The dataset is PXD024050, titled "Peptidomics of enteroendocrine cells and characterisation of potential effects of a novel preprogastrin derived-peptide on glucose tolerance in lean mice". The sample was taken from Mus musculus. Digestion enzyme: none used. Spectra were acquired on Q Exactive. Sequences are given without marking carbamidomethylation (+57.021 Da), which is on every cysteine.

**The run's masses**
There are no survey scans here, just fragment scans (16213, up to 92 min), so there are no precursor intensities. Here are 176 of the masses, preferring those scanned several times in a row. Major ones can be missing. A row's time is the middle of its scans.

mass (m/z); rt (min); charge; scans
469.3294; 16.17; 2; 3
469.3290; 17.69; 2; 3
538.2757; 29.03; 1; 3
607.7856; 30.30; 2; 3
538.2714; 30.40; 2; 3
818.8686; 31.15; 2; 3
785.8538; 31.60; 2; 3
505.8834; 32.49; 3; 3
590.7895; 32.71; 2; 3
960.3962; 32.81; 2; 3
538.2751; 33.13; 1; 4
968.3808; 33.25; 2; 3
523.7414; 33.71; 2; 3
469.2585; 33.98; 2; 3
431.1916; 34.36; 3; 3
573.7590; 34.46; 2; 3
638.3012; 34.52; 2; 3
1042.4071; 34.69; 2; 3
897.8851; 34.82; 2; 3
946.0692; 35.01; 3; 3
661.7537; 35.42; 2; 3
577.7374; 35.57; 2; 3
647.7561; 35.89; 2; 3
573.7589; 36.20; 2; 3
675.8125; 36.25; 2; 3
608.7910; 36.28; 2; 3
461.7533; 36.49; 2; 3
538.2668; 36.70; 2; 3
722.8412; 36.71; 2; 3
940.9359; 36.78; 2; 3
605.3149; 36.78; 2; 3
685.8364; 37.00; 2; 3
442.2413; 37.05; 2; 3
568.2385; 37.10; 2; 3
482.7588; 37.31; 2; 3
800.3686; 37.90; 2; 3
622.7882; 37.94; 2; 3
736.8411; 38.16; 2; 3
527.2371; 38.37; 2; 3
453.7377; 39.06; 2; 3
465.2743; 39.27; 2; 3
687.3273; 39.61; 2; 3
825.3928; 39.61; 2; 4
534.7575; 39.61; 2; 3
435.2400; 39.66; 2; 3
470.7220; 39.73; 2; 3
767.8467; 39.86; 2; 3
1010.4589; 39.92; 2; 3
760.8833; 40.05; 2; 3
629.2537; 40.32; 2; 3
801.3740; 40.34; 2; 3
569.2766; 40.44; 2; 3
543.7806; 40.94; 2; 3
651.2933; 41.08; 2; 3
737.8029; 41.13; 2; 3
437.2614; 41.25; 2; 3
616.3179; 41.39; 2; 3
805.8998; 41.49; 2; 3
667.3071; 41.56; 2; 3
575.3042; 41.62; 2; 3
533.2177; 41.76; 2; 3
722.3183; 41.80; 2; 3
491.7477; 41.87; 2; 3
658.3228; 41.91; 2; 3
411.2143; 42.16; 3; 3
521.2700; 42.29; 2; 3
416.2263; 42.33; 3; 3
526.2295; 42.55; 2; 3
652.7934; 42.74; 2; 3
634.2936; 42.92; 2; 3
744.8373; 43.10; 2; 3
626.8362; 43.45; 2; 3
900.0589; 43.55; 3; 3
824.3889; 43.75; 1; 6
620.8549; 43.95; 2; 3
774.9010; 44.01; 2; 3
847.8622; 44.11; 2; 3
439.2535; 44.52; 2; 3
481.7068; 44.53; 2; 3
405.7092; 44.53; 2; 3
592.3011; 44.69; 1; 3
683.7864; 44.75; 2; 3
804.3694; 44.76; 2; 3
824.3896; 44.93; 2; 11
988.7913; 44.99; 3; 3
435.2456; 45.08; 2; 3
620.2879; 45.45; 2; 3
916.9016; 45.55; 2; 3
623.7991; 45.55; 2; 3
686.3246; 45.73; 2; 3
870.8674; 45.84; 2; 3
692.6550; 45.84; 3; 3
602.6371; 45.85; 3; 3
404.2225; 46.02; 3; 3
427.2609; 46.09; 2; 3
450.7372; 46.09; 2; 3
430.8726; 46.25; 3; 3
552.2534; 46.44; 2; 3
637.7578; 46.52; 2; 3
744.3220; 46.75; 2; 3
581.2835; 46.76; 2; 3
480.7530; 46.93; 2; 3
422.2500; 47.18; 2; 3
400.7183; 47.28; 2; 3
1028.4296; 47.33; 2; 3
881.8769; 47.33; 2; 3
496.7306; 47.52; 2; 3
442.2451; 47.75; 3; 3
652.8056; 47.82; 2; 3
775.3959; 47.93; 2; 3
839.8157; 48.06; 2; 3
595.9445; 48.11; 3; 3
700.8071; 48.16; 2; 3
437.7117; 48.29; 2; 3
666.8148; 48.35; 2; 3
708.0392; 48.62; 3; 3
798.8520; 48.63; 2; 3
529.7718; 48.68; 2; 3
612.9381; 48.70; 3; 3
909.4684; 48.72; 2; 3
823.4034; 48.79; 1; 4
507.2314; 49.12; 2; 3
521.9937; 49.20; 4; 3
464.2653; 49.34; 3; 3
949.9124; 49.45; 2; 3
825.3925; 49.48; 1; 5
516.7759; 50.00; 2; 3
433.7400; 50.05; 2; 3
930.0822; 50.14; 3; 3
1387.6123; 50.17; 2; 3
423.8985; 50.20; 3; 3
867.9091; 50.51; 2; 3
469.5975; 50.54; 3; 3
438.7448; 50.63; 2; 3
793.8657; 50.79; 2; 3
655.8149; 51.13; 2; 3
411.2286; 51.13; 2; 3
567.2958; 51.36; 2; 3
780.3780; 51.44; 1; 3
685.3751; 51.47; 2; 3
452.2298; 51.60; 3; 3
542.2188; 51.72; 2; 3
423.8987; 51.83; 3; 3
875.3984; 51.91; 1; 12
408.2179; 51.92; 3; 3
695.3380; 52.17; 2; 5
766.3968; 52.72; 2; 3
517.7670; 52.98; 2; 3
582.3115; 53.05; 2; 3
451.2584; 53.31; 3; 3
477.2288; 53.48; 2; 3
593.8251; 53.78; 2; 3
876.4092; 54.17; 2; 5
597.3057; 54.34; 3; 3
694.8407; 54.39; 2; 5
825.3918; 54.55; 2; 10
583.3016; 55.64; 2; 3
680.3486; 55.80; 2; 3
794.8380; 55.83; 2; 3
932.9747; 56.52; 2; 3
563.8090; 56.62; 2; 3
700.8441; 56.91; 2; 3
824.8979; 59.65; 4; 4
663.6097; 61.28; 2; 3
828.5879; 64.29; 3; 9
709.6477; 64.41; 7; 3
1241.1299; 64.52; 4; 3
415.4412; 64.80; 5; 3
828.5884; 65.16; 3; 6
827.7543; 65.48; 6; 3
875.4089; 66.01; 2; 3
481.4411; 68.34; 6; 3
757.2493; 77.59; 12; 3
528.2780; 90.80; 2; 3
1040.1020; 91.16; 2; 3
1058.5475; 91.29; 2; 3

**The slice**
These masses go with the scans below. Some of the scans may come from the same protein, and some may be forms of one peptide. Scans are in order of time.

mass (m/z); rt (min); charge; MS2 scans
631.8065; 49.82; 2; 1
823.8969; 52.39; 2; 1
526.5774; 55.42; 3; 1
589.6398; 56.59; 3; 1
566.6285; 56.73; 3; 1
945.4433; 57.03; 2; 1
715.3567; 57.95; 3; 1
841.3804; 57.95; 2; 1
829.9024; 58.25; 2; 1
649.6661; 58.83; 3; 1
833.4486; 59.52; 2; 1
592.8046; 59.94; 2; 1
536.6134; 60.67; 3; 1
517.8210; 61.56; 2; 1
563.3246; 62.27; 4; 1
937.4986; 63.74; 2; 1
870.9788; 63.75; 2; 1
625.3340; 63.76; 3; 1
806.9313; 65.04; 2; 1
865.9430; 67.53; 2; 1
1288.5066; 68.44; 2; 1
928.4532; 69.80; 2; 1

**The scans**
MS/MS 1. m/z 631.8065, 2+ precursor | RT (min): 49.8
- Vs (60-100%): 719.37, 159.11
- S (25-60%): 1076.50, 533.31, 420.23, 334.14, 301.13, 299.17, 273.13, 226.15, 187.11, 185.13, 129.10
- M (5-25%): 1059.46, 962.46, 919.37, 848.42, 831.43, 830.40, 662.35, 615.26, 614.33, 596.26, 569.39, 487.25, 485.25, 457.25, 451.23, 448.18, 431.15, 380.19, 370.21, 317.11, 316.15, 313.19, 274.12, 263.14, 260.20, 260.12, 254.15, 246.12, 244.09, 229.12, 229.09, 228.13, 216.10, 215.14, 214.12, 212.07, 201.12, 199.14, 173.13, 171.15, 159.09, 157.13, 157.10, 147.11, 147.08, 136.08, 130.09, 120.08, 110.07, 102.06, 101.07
Possible sequences:
  SVNNEGEICIK (99%)
Protein: Long-chain-fatty-acid--CoA ligase 5 (Acsl5, Q8JZR0)
Interpreted peaks:
a2 159.11
y6 719.37
y1-18 129.10
b2 187.11
y3 420.23
y4 533.31
y9 1076.50
y1 147.11
y7 848.42
imm. E 102.06
y8 962.46
y5 662.35
y2 260.20
y7-18 830.40
y1-17 130.09

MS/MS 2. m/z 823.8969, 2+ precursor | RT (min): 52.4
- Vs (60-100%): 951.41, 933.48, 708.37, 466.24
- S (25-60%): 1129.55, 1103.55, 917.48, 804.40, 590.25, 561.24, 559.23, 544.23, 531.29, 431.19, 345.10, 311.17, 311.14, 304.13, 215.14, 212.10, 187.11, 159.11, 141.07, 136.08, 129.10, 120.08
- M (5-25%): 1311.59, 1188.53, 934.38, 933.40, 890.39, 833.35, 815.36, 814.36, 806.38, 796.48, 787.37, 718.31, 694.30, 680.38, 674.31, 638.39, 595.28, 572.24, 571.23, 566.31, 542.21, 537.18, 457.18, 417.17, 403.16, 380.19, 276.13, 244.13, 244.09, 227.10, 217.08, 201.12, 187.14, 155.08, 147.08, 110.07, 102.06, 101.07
Compared with scan 1, the neutral mass is about 384.18 Da heavier. Shared peaks include scan 1's b2. Shifted by that mass: scan 1's y1 to 531.29 (y5 here), y3 to 804.40 (y7 here), y4 to 917.48 (y8 here), y6 to 1103.55 (y10 here).
Possible sequences:
  SVNNEGEICIKGNNV (90%)
Protein: Long-chain-fatty-acid--CoA ligase 5 (Acsl5, Q8JZR0)
Interpreted peaks:
y7 804.40
y10 1103.55
b2 187.11
y5 531.29
a2 159.11
y8 917.48
y7-17 787.37
imm. E 102.06

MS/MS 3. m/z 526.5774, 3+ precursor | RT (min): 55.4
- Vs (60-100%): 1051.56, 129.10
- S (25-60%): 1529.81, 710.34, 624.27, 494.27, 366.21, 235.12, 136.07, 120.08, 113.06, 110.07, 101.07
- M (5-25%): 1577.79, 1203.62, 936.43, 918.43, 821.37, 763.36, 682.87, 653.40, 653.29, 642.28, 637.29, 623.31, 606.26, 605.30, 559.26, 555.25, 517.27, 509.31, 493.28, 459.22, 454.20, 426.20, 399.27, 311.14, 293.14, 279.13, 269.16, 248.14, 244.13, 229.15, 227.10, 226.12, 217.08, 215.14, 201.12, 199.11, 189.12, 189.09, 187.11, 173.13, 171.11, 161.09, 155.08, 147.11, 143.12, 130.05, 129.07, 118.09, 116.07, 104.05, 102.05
Possible sequences:
  TSQHTSPESEGAPHL (99%)
Protein: Epidermal growth factor receptor kinase substrate 8-like protein 2 (Eps8l2, Q99K30)
Interpreted peaks:
y3 366.21
y5 494.27
imm. H 110.07
imm. Q 101.07
b6-18 624.27
y7 710.34
imm. E 102.05
y2 269.16
b6 642.28
b2 189.09
y9 936.43
a2 161.09
y6-18 605.30
y6 623.31
internal-GAP 226.12
y9-18 918.43
b4 454.20
b5 555.25
y8-18 821.37

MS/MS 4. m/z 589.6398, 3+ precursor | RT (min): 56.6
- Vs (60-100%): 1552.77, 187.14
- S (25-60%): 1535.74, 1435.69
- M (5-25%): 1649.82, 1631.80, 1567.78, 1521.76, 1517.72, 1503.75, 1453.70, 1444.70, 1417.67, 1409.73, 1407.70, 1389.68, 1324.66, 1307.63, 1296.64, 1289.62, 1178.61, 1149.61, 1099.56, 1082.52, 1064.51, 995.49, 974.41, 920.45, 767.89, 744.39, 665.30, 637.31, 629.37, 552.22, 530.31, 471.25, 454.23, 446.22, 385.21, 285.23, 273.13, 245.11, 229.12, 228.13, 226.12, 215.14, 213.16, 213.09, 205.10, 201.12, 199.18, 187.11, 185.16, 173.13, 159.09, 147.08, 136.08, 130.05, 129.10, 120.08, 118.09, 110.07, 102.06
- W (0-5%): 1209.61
Possible sequences:
  TISEEERKVHSPQQV (90%)
Protein: Myosin light chain kinase, smooth muscle (Mylk, Q6PDN3)
Interpreted peaks:
a2 187.14
y13 1552.77
y13-17 1535.74
b13 1521.76
b2 215.14
b14 1649.82
y2-18 228.13
b13-18 1503.75
y2-17 229.12
imm. H 110.07
internal-PQ 226.12
internal-IS-28 173.13
y4 471.25
y4-17 454.23
y1 118.09
b14-18 1631.80
imm. E 102.06
y13-18^2 767.89
internal-IS 201.12
b10 1209.61

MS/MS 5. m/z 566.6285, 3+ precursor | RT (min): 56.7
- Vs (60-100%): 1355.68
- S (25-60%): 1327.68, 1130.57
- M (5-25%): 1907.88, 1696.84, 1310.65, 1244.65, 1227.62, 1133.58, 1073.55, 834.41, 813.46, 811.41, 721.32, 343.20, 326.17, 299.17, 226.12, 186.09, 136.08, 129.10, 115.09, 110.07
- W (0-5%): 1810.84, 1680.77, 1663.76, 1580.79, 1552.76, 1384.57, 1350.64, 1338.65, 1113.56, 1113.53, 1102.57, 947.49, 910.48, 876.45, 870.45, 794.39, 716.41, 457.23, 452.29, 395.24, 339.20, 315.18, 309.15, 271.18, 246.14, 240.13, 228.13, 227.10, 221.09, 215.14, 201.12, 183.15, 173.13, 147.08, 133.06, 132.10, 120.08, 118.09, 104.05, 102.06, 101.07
Possible sequences:
  RAPSRQDVYGPQPQV (99%)
Protein: Catenin delta-1 (Ctnnd1, P30999)
Interpreted peaks:
b12 1355.68
a12 1327.68
b10 1130.57
internal-PQ 226.12
y3 343.20
b7 811.41
b11 1227.62
b9 1073.55
y3-17 326.17
imm. Y 136.08
b12-17 1338.65
b14 1580.79
b8 910.48
imm. Q 101.07
y2-18 228.13
internal-YG 221.09
a10 1102.57
b7-17 794.39
y1 118.09
y2 246.14

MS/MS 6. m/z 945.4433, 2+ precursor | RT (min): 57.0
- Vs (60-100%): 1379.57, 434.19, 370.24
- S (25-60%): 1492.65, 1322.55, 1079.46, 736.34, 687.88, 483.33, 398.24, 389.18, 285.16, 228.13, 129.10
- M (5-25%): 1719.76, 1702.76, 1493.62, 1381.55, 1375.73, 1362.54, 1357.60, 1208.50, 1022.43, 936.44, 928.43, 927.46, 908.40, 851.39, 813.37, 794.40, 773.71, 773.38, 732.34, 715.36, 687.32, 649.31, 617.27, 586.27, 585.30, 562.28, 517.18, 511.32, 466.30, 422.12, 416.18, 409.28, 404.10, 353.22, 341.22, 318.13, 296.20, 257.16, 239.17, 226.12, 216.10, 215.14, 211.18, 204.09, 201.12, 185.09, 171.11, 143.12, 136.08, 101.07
Possible sequences:
  GIGGLLGNEGNGDSSKPSSGS (99%)
Protein: BPI fold containing family B, member 9B (Bpifb9b, A2AJD1)
Interpreted peaks:
y15 1379.57
y5 434.19
a5 370.24
y12 1079.46
b5 398.24
y16 1492.65
b4 285.16
y8 736.34
a6 483.33
b3 228.13
y14 1322.55
a2 143.12
y6 562.28
y10 908.40
b2 171.11
internal-PS 185.09
y7 649.31
internal-IGGL 341.22
y13 1208.50
y15-17 1362.54
b6 511.32
a4 257.16
parent-18^2 936.44
y11 1022.43
b9-17 794.40
y19-17 1702.76
y5-18 416.18

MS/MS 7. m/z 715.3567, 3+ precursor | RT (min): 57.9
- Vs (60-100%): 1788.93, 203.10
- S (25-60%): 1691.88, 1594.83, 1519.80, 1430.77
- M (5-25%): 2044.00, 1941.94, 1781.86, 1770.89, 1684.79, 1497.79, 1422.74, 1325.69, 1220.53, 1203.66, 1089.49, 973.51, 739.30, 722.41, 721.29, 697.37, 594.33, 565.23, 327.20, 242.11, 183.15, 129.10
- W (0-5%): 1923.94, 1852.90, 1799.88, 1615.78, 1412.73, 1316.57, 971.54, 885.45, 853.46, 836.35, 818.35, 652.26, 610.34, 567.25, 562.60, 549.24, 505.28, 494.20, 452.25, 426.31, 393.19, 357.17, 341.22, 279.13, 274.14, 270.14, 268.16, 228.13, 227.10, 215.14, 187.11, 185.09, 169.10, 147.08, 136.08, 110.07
Possible sequences:
  GDPSHASSPPGVMKPLGPSAAPS (90%)
Protein: SEC24 homolog D, COPII coat complex component (Sec24d, Q6NXL1)
Interpreted peaks:
y2 203.10
b21 1941.94
b8 739.30
a3 242.11
b12 1089.49
b6 565.23
b8-18 721.29
b19-18 1781.86
b13 1220.53
y19-17 1770.89
imm. H 110.07
internal-PSHASS 567.25
y2-18 185.09
b7 652.26
y3 274.14
b19 1799.88
y19-18^2 885.45
b21-18 1923.94
internal-PPGVMK 610.34
internal-PLGPS 452.25
internal-PLG 268.16
b20-18 1852.90
b9 836.35
b5 494.20
internal-PSHA 393.19
b17 1615.78

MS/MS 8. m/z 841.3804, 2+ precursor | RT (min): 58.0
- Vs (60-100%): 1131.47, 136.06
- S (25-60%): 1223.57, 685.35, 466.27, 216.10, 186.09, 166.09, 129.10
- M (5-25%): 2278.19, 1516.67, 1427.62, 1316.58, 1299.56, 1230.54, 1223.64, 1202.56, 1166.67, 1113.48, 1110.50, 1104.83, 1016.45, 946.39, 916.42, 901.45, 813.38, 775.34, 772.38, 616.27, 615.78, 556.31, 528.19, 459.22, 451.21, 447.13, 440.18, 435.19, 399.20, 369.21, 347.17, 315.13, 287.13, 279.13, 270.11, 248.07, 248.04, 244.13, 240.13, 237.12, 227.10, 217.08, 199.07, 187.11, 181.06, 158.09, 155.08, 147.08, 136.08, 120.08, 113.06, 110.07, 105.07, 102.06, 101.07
Possible sequences:
  NAEKLESEDDVSQAF (99%)
Protein: Myosin light chain kinase, smooth muscle (Mylk, Q6PDN3)
Interpreted peaks:
b10 1131.47
internal-SQ 216.10
b6 685.35
y1 166.09
b2 186.09
b14 1516.67
a3 287.13
y2 237.12
b12-18 1299.56
b11 1230.54
a2 158.09
b9 1016.45
b3 315.13
b5 556.31
a11 1202.56
imm. F 120.08
internal-VS 187.11
y3-18 347.17
imm. E 102.06
b13-18 1427.62
b8^2 451.21
b11^2 615.78
internal-ES 217.08
b7 772.38
internal-SEDD 447.13
y4-17 435.19
internal-ES-18 199.07

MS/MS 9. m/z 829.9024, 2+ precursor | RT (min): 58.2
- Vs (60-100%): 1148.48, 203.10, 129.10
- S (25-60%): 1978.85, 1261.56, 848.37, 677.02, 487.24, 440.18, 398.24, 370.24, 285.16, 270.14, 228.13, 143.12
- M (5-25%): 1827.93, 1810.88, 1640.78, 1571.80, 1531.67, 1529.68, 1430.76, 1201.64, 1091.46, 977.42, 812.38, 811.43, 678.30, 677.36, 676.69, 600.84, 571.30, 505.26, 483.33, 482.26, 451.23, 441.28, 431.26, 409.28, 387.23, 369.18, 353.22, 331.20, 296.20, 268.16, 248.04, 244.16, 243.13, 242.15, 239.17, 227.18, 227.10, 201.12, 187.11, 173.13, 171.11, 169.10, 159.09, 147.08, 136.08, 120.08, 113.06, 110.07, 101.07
Against scan 6, this peptide measures about 231.08 Da lighter. The peaks in common include scan 6's b2, b3, b4 and b5. Shifted by that mass: scan 6's y5 to 203.10 (y2 here), y6 to 331.20 (y3 here), y8 to 505.26 (y5 here), y12 to 848.37 (y9 here), y13 to 977.42 (y10 here).
Possible sequences:
  GIGGLLGNEGNGDSSKPS (99%)
Protein: BPI fold containing family B, member 9B (Bpifb9b, A2AJD1)
Interpreted peaks:
y2 203.10
y12 1148.48
a5 370.24
y13 1261.56
b4 285.16
b5 398.24
y9 848.37
a2 143.12
b3 228.13
y5 505.26
y10 977.42
b2 171.11
y11 1091.46
y3 331.20
b9 811.43

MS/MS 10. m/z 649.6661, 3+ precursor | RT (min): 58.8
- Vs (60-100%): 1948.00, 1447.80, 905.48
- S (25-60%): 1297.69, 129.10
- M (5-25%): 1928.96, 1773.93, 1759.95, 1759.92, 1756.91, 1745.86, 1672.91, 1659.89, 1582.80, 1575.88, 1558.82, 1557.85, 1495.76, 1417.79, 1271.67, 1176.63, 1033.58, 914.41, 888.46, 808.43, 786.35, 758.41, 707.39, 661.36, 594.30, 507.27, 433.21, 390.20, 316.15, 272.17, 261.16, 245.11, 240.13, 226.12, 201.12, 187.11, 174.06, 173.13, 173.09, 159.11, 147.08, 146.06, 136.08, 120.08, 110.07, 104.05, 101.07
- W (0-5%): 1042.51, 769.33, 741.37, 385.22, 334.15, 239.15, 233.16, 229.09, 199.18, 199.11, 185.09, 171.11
Possible sequences:
  [+42.0106]-MNNQKQQKPTLSGQRF (99%)
Protein: eIF5-mimic protein 2 (Bzw1, Q9CQC6)
Interpreted peaks:
y8 905.48
y15 1773.93
y5 594.30
y7 808.43
y6 707.39
a1 146.06
y12 1417.79
b1 174.06
y9 1033.58
imm. Q 101.07
imm. M 104.05
y14 1659.89
imm. F 120.08
y15-17 1756.91
b7 914.41
b6 786.35
y8-17 888.46
y4 507.27
internal-QKQ 385.22
b6-17 769.33
b8 1042.51

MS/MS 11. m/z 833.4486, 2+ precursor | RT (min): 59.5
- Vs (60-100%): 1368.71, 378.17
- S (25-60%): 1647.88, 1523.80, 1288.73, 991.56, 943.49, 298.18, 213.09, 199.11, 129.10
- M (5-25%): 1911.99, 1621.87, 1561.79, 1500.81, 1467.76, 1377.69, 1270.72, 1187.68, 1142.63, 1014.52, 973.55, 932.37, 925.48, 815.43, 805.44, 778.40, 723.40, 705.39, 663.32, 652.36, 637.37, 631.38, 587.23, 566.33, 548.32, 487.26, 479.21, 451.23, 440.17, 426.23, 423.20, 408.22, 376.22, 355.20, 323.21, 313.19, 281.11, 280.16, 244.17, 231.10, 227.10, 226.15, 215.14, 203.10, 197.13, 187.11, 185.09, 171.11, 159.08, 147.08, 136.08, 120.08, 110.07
Possible sequences:
  TPVPEKAPPKAATPDF (99%)
Protein: Myosin light chain kinase, smooth muscle (Mylk, Q6PDN3)
Interpreted peaks:
y13 1368.71
y3 378.17
y9 943.49
b13 1288.73
b2 199.11
internal-PD 213.09
b3 298.18
b7-18 705.39
internal-PEK 355.20
internal-PPKAAT 566.33
y14 1467.76
b15 1500.81
a2 171.11
internal-PEKA 426.23
b13-18 1270.72
y10 1014.52
internal-PE 227.10
y4 479.21
b7 723.40
y11 1142.63
imm. F 120.08
internal-PPK 323.21
b12 1187.68
y9-18 925.48
internal-PD-28 185.09
y2 281.11
internal-PK 226.15
internal-PV 197.13
b3-18 280.16
b6 652.36

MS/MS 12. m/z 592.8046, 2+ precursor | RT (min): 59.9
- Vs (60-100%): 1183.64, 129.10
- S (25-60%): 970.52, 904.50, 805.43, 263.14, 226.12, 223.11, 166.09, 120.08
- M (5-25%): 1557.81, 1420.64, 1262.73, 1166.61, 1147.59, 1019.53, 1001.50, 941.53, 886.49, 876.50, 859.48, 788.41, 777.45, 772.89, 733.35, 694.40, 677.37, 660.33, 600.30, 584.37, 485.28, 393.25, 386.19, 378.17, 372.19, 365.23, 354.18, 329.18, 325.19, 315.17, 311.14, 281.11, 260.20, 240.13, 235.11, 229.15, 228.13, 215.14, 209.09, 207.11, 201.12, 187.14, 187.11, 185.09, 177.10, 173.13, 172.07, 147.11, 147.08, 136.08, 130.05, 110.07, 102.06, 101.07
Possible sequences:
  KVHSPQQVDF (95%)
Protein: Myosin light chain kinase, smooth muscle (Mylk, Q6PDN3)
Interpreted peaks:
imm. F 120.08
b7 805.43
y1 166.09
b8 904.50
b9 1019.53
imm. H 110.07
b7-17 788.41
imm. Q 101.07
y2 281.11
b8-18 886.49
a8 876.50
b3 365.23
b6 677.37
internal-PQQ 354.18
y6 733.35

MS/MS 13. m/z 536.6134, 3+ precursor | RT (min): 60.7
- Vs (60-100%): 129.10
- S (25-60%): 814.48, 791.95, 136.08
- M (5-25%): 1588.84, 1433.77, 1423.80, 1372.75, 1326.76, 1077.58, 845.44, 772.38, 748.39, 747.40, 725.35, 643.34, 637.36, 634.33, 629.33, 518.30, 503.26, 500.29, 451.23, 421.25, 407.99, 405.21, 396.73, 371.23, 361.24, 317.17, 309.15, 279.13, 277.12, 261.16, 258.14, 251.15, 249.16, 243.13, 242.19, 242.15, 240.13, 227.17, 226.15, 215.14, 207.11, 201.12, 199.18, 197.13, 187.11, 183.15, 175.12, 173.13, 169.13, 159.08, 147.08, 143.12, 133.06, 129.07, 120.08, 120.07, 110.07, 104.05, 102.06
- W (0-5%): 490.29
Possible sequences:
  ASVKEQEAQFEKLT (99%)
Protein: Catenin delta-1 (Ctnnd1, P30999)
Interpreted peaks:
imm. F 120.08
b7 772.38
b3-18 240.13
y1-18 102.06
y1 120.07
internal-FEKL 518.30
b2 159.08
y5 637.36
y6-18 747.40
y2-18 215.14
y6-17 748.39
b6 643.34
internal-EKL 371.23
y3 361.24
internal-FEK 405.21
b3 258.14
y4 490.29

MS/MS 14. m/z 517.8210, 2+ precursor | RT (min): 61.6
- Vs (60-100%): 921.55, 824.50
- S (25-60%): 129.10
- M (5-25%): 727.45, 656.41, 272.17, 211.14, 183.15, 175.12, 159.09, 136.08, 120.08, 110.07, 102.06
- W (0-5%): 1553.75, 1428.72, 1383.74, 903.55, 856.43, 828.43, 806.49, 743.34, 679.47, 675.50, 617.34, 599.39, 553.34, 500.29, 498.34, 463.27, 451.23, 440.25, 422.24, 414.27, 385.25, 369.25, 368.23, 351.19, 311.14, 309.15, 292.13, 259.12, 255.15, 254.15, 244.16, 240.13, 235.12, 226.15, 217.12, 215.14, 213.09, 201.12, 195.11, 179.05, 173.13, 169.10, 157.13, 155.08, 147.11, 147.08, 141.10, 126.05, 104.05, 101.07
Possible sequences:
  LPPAGTILPR (99%)
Protein: Chymotrypsin-like elastase family member 2A (Cela2a, P05208)
Interpreted peaks:
y8 824.50
y9 921.55
a2 183.15
b2 211.14
y6 656.41
y7 727.45
y2 272.17
y1 175.12
y8-18 806.49
internal-PA 169.10
y2-17 255.15
internal-PA-28 141.10
internal-TI 215.14
y3 385.25
internal-PP 195.11
y9-18 903.55
y4 498.34
y5 599.39
internal-PAGTI 440.25
y3-17 368.23

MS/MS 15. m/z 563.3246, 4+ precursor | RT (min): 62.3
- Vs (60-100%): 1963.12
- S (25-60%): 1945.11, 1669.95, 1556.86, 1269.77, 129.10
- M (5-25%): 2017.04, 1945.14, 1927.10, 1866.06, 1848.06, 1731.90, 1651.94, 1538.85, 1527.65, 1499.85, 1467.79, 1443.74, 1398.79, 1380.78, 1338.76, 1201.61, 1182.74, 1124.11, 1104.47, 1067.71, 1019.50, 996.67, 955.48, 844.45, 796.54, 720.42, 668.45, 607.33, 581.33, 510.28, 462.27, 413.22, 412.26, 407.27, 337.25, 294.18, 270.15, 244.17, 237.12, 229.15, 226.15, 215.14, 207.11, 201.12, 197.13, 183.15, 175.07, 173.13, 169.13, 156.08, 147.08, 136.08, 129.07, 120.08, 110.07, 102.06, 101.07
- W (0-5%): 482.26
Possible sequences:
  SSLPPVLGTESDATVKKKPAPK (99%)
Protein: Myosin light chain kinase, smooth muscle (Mylk, Q6PDN3)
Interpreted peaks:
y19 1963.12
y19-18 1945.11
y15 1556.86
y1-18 129.10
y16 1669.95
y15-18 1538.85
y16-18 1651.94
y18 1866.06
y13 1398.79
y18-18 1848.06
y2 244.17
internal-PPV 294.18
b3-18 270.15
imm. E 102.06
b6 581.33
internal-PV 197.13
y14 1499.85
y7 796.54
internal-SL-28 173.13
internal-PV-28 169.13
y4 412.26
a2 147.08
internal-SL 201.12
b2 175.07
y13-18 1380.78
internal-LPPV 407.27
y2-18 226.15
y6 668.45
b5 482.26

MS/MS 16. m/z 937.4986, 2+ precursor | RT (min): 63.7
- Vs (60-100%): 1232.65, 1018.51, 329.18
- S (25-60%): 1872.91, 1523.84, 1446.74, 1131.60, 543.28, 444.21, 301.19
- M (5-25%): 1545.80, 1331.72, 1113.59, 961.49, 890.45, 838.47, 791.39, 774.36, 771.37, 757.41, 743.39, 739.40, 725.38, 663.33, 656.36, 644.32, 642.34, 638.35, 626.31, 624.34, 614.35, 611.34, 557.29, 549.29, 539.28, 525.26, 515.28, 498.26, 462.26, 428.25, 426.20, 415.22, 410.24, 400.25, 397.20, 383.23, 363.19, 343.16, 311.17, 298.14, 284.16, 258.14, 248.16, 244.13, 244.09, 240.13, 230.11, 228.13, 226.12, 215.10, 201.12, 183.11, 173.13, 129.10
Possible sequences:
  VTGAVDVTLGAVQNSVDKT (99%)
Protein: Perilipin-3 (Plin3, Q9DBG5)
Interpreted peaks:
y10 1018.51
y12 1232.65
b4 329.18
y14 1446.74
b6 543.28
y11 1131.60
a4 301.19
y8 890.45
internal-TGA 230.11
b3-18 240.13
y9 961.49
y7 791.39
y6 663.33
y13 1331.72
b6-18 525.26
b5 428.25
internal-GAVD 343.16
b3 258.14
b2 201.12
y15 1545.80
y7-17 774.36
internal-DK 244.13
y5 549.29
internal-VQ 228.13
y3 363.19
a5 400.25
b8-18 725.38
y2 248.16
a2 173.13
b7 642.34
b4-18 311.17
b7-18 624.34
b2-18 183.11
b9-18 838.47
a6 515.28
y4 462.26
b5-18 410.24
internal-VD 215.10
b8 743.39
y11-18 1113.59
a7 614.35
internal-VDVT 415.22

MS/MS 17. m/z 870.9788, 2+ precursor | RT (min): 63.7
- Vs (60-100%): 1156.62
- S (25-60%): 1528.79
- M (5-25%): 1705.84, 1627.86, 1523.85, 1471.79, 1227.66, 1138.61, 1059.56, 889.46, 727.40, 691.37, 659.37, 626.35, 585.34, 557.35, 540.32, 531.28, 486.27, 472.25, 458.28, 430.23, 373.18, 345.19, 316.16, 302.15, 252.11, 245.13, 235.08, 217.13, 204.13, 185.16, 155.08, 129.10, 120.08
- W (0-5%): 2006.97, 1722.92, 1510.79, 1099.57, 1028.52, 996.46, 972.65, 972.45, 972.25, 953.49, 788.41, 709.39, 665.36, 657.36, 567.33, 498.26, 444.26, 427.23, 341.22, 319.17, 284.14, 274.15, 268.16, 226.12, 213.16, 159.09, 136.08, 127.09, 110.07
Possible sequences:
  LVGPFAPGITEKTPEGK (99%)
Protein: Perilipin-3 (Plin3, Q9DBG5)
Interpreted peaks:
y11 1156.62
y15 1528.79
y4 430.23
y12 1227.66
internal-GPF 302.15
internal-GPFA 373.18
b6 585.34
y14-18^2 727.40
y8 889.46
y1-18 129.10
a2 185.16
internal-PFA 316.16
y2 204.13
internal-GP 155.08
y5 531.28
internal-PGITEK 626.35
imm. F 120.08
y11-18 1138.61
internal-PF 245.13
y10 1059.56
internal-PF-28 217.13
y16 1627.86
y6 659.37
internal-PGITE 498.26
b2 213.16
internal-GP-28 127.09
internal-APG 226.12
y7 788.41
y15-18 1510.79
b6-18 567.33
internal-PGI 268.16

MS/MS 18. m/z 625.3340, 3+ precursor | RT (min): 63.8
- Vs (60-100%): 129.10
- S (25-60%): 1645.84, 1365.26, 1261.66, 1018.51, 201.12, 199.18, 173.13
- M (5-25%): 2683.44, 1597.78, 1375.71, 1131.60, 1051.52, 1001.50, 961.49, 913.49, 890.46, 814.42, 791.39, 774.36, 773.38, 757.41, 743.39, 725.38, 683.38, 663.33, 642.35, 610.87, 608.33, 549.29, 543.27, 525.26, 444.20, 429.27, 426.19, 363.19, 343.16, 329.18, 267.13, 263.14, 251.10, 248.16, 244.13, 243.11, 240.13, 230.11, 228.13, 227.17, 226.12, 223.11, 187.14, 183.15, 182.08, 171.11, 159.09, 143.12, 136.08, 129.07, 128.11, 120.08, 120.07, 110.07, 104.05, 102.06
Same neutral mass as scan 16, at another charge and at about the same time. Recurring here: scan 16's y3, y5, y6, y7, y8, y9, y10 and y11.
Possible sequences:
  VTGAVDVTLGAVQNSVDKT (99%)
Protein: Perilipin-3 (Plin3, Q9DBG5)
Interpreted peaks:
y10 1018.51
a2 173.13
b2 201.12
y6 663.33
y7 791.39
b8-18 725.38
y8 890.46
y7-17 774.36
y3 363.19
b6 543.27
b10 913.49
b4 329.18
y7-18 773.38
y5 549.29
internal-GAV 228.13
y2 248.16
y1-18 102.06
y11 1131.60
b8 743.39
y1 120.07
b6-18 525.26
b3-18 240.13
internal-GAVD 343.16
y10-17 1001.50
internal-TGA 230.11
b7 642.35
y9 961.49

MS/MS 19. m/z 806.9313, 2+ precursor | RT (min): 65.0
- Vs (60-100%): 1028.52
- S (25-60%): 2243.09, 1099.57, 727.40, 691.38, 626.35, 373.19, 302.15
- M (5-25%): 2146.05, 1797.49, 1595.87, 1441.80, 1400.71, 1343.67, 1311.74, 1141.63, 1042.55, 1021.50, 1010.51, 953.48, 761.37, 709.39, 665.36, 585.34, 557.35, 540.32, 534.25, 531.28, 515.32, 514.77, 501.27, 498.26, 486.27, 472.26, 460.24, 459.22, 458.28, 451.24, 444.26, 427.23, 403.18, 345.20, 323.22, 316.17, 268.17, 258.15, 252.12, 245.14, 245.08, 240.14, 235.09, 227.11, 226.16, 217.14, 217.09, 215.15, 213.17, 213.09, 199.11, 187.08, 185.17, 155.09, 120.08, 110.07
Relative to scan 17, this peptide measures about 128.10 Da lighter. Recurring here: scan 17's b6. Shifted by that mass: that scan's y5 to 403.18 (y4 here), y6 to 531.28 (y5 here), y8 to 761.37 (y7 here), y11 to 1028.52 (y10 here), y12 to 1099.57 (y11 here).
Possible sequences:
  LVGPFAPGITEKTPEG (99%)
Protein: Perilipin-3 (Plin3, Q9DBG5)
Interpreted peaks:
y10 1028.52
internal-PGITEK 626.35
y11 1099.57
y14 1400.71
b6 585.34
y13 1343.67
a6 557.35
internal-PGITE 498.26
y10-18 1010.51
y7 761.37
y5 531.28
y10^2 514.77
y4 403.18
internal-TEKT 460.24
b13 1311.74

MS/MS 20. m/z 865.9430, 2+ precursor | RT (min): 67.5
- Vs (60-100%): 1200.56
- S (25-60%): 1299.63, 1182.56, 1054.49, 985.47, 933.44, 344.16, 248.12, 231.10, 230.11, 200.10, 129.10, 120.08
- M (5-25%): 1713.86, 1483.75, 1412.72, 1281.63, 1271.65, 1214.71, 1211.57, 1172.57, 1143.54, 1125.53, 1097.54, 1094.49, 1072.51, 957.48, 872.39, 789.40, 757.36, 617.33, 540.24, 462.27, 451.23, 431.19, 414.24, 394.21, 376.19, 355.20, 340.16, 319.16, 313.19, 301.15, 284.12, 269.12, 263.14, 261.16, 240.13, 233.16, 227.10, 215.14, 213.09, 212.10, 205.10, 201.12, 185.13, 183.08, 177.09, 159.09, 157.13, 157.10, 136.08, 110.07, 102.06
Possible sequences:
  SGIHSFQDLSAGVLAQT (99%)
Protein: Perilipin-3 (Plin3, Q9DBG5)
Interpreted peaks:
b12 1200.56
internal-GV-28 129.10
b13 1299.63
y2-18 230.11
imm. F 120.08
b9 985.47
y2-17 231.10
internal-AQ 200.10
b10-18 1054.49
y2 248.12
b12-18 1182.56
b11-18 1125.53
b8 872.39
y3-18 301.15
b10 1072.51
imm. H 110.07
b14 1412.72
internal-GV 157.10
internal-LA 185.13
y1-18 102.06
internal-LAQ 313.19
b11 1143.54
b7 757.36
b15 1483.75
internal-LS 201.12
a9 957.48
b13-18 1281.63
internal-LA-28 157.13
a12 1172.57
y3 319.16
y4-18 414.24
b3-18 240.13

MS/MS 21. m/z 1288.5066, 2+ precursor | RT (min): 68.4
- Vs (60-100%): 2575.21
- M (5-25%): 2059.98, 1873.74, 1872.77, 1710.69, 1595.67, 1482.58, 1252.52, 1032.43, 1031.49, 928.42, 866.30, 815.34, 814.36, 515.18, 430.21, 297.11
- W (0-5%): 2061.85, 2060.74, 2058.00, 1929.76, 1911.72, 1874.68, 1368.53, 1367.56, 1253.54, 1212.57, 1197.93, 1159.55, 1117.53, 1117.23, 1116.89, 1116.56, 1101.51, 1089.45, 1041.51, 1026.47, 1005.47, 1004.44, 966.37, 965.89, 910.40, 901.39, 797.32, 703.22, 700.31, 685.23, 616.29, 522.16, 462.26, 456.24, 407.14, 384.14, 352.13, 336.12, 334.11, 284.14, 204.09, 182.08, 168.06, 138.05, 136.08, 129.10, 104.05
Possible sequences:
  GLEDDQRSMGYDDLDYGMMSDY (90%)
Protein: Catenin delta-1 (Ctnnd1, P30999)
Interpreted peaks:
b9 1032.43
b14 1595.67
b15 1710.69
y7 866.30
y4 515.18
b13 1482.58
b11 1252.52
b16 1873.74
b7 814.36
y2 297.11
b17^2 965.89
b18 2061.85
y3 384.14
internal-MSD 334.11
b8 901.39
imm. Y 136.08
b10 1089.45
y6-18 685.23
y1 182.08
b12 1367.56
imm. M 104.05
internal-GMMS 407.14
a9 1004.44
internal-MGY 352.13
internal-GYD 336.12

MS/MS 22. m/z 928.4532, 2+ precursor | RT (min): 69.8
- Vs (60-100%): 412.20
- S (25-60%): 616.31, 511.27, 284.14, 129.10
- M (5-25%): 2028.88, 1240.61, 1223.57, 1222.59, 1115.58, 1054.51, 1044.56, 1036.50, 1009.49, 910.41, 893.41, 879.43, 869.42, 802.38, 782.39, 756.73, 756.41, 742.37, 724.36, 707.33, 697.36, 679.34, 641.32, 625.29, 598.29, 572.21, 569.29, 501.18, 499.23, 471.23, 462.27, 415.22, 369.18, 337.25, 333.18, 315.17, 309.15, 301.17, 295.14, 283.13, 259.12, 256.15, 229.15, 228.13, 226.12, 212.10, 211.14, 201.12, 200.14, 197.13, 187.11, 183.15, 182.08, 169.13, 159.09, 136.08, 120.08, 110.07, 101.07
Possible sequences:
  VVGGQEATPNTWPWQVS (90%)
Protein: Chymotrypsin-like elastase family member 2A (Cela2a, P05208)
Interpreted peaks:
internal-PWQ 412.20
y5 616.31
internal-PWQV 511.27
imm. W 159.09
b8-18 724.36
y2-18 187.11
imm. Q 101.07
b8 742.37
y6 802.38
b12-17 1223.57
b12-18 1222.59
y3 333.18
b7 641.32
b11 1054.51
internal-PNTW 499.23
y3-18 315.17
b11-18 1036.50

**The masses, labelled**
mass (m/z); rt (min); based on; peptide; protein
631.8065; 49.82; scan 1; SVNNEGEICIK; Acsl5
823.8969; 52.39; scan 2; SVNNEGEICIKGNNV; Acsl5
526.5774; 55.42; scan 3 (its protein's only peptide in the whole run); TSQHTSPESEGAPHL; Eps8l2 (rests on one peptide)
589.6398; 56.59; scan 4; TISEEERKVHSPQQV; Mylk
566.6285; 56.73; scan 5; RAPSRQDVYGPQPQV; Ctnnd1
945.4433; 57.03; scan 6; GIGGLLGNEGNGDSSKPSSGS; Bpifb9b
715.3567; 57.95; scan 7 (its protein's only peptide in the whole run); GDPSHASSPPGVMKPLGPSAAPS; Sec24d (rests on one peptide)
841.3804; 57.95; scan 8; NAEKLESEDDVSQAF; Mylk
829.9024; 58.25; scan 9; GIGGLLGNEGNGDSSKPS; Bpifb9b
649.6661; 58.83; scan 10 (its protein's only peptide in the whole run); [+42.0106]-MNNQKQQKPTLSGQRF; Bzw1 (rests on one peptide)
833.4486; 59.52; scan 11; TPVPEKAPPKAATPDF; Mylk
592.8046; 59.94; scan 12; KVHSPQQVDF; Mylk
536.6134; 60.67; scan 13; ASVKEQEAQFEKLT; Ctnnd1
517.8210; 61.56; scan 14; LPPAGTILPR; Cela2a
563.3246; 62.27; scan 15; SSLPPVLGTESDATVKKKPAPK; Mylk
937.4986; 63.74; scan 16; VTGAVDVTLGAVQNSVDKT; Plin3
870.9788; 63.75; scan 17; LVGPFAPGITEKTPEGK; Plin3
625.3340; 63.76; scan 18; VTGAVDVTLGAVQNSVDKT; Plin3
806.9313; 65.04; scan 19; LVGPFAPGITEKTPEG; Plin3
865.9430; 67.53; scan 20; SGIHSFQDLSAGVLAQT; Plin3
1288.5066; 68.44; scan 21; GLEDDQRSMGYDDLDYGMMSDY; Ctnnd1
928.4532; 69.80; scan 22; VVGGQEATPNTWPWQVS; Cela2a

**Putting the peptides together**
- Scans 1 and 2: 2 peptides of Long-chain-fatty-acid--CoA ligase 5 (Acsl5, Q8JZR0). These scans cover residues 486-500 of its 683 residues.
- Scans 4, 8, 11, 12 and 15: 5 peptides of Myosin light chain kinase, smooth muscle (Mylk, Q6PDN3). These scans cover residues 925-941, 953-968, 1230-1251 and 1804-1818 of its 1941 residues.
- Scans 5, 13 and 21: 3 peptides of Catenin delta-1 (Ctnnd1, P30999). These scans cover residues 14-27, 249-263 and 281-302 of its 938 residues.
- Scans 6 and 9: 2 peptides of BPI fold containing family B, member 9B (Bpifb9b, A2AJD1). These scans cover residues 144-164 of its 591 residues.
- Scans 14 and 22: 2 peptides of Chymotrypsin-like elastase family member 2A (Cela2a, P05208). These scans cover residues 31-47 and 144-153 of its 271 residues.
- Scans 16, 17, 18, 19 and 20: 4 peptides of Perilipin-3 (Plin3, Q9DBG5). These scans cover residues 151-169, 378-394 and 421-437 of its 437 residues.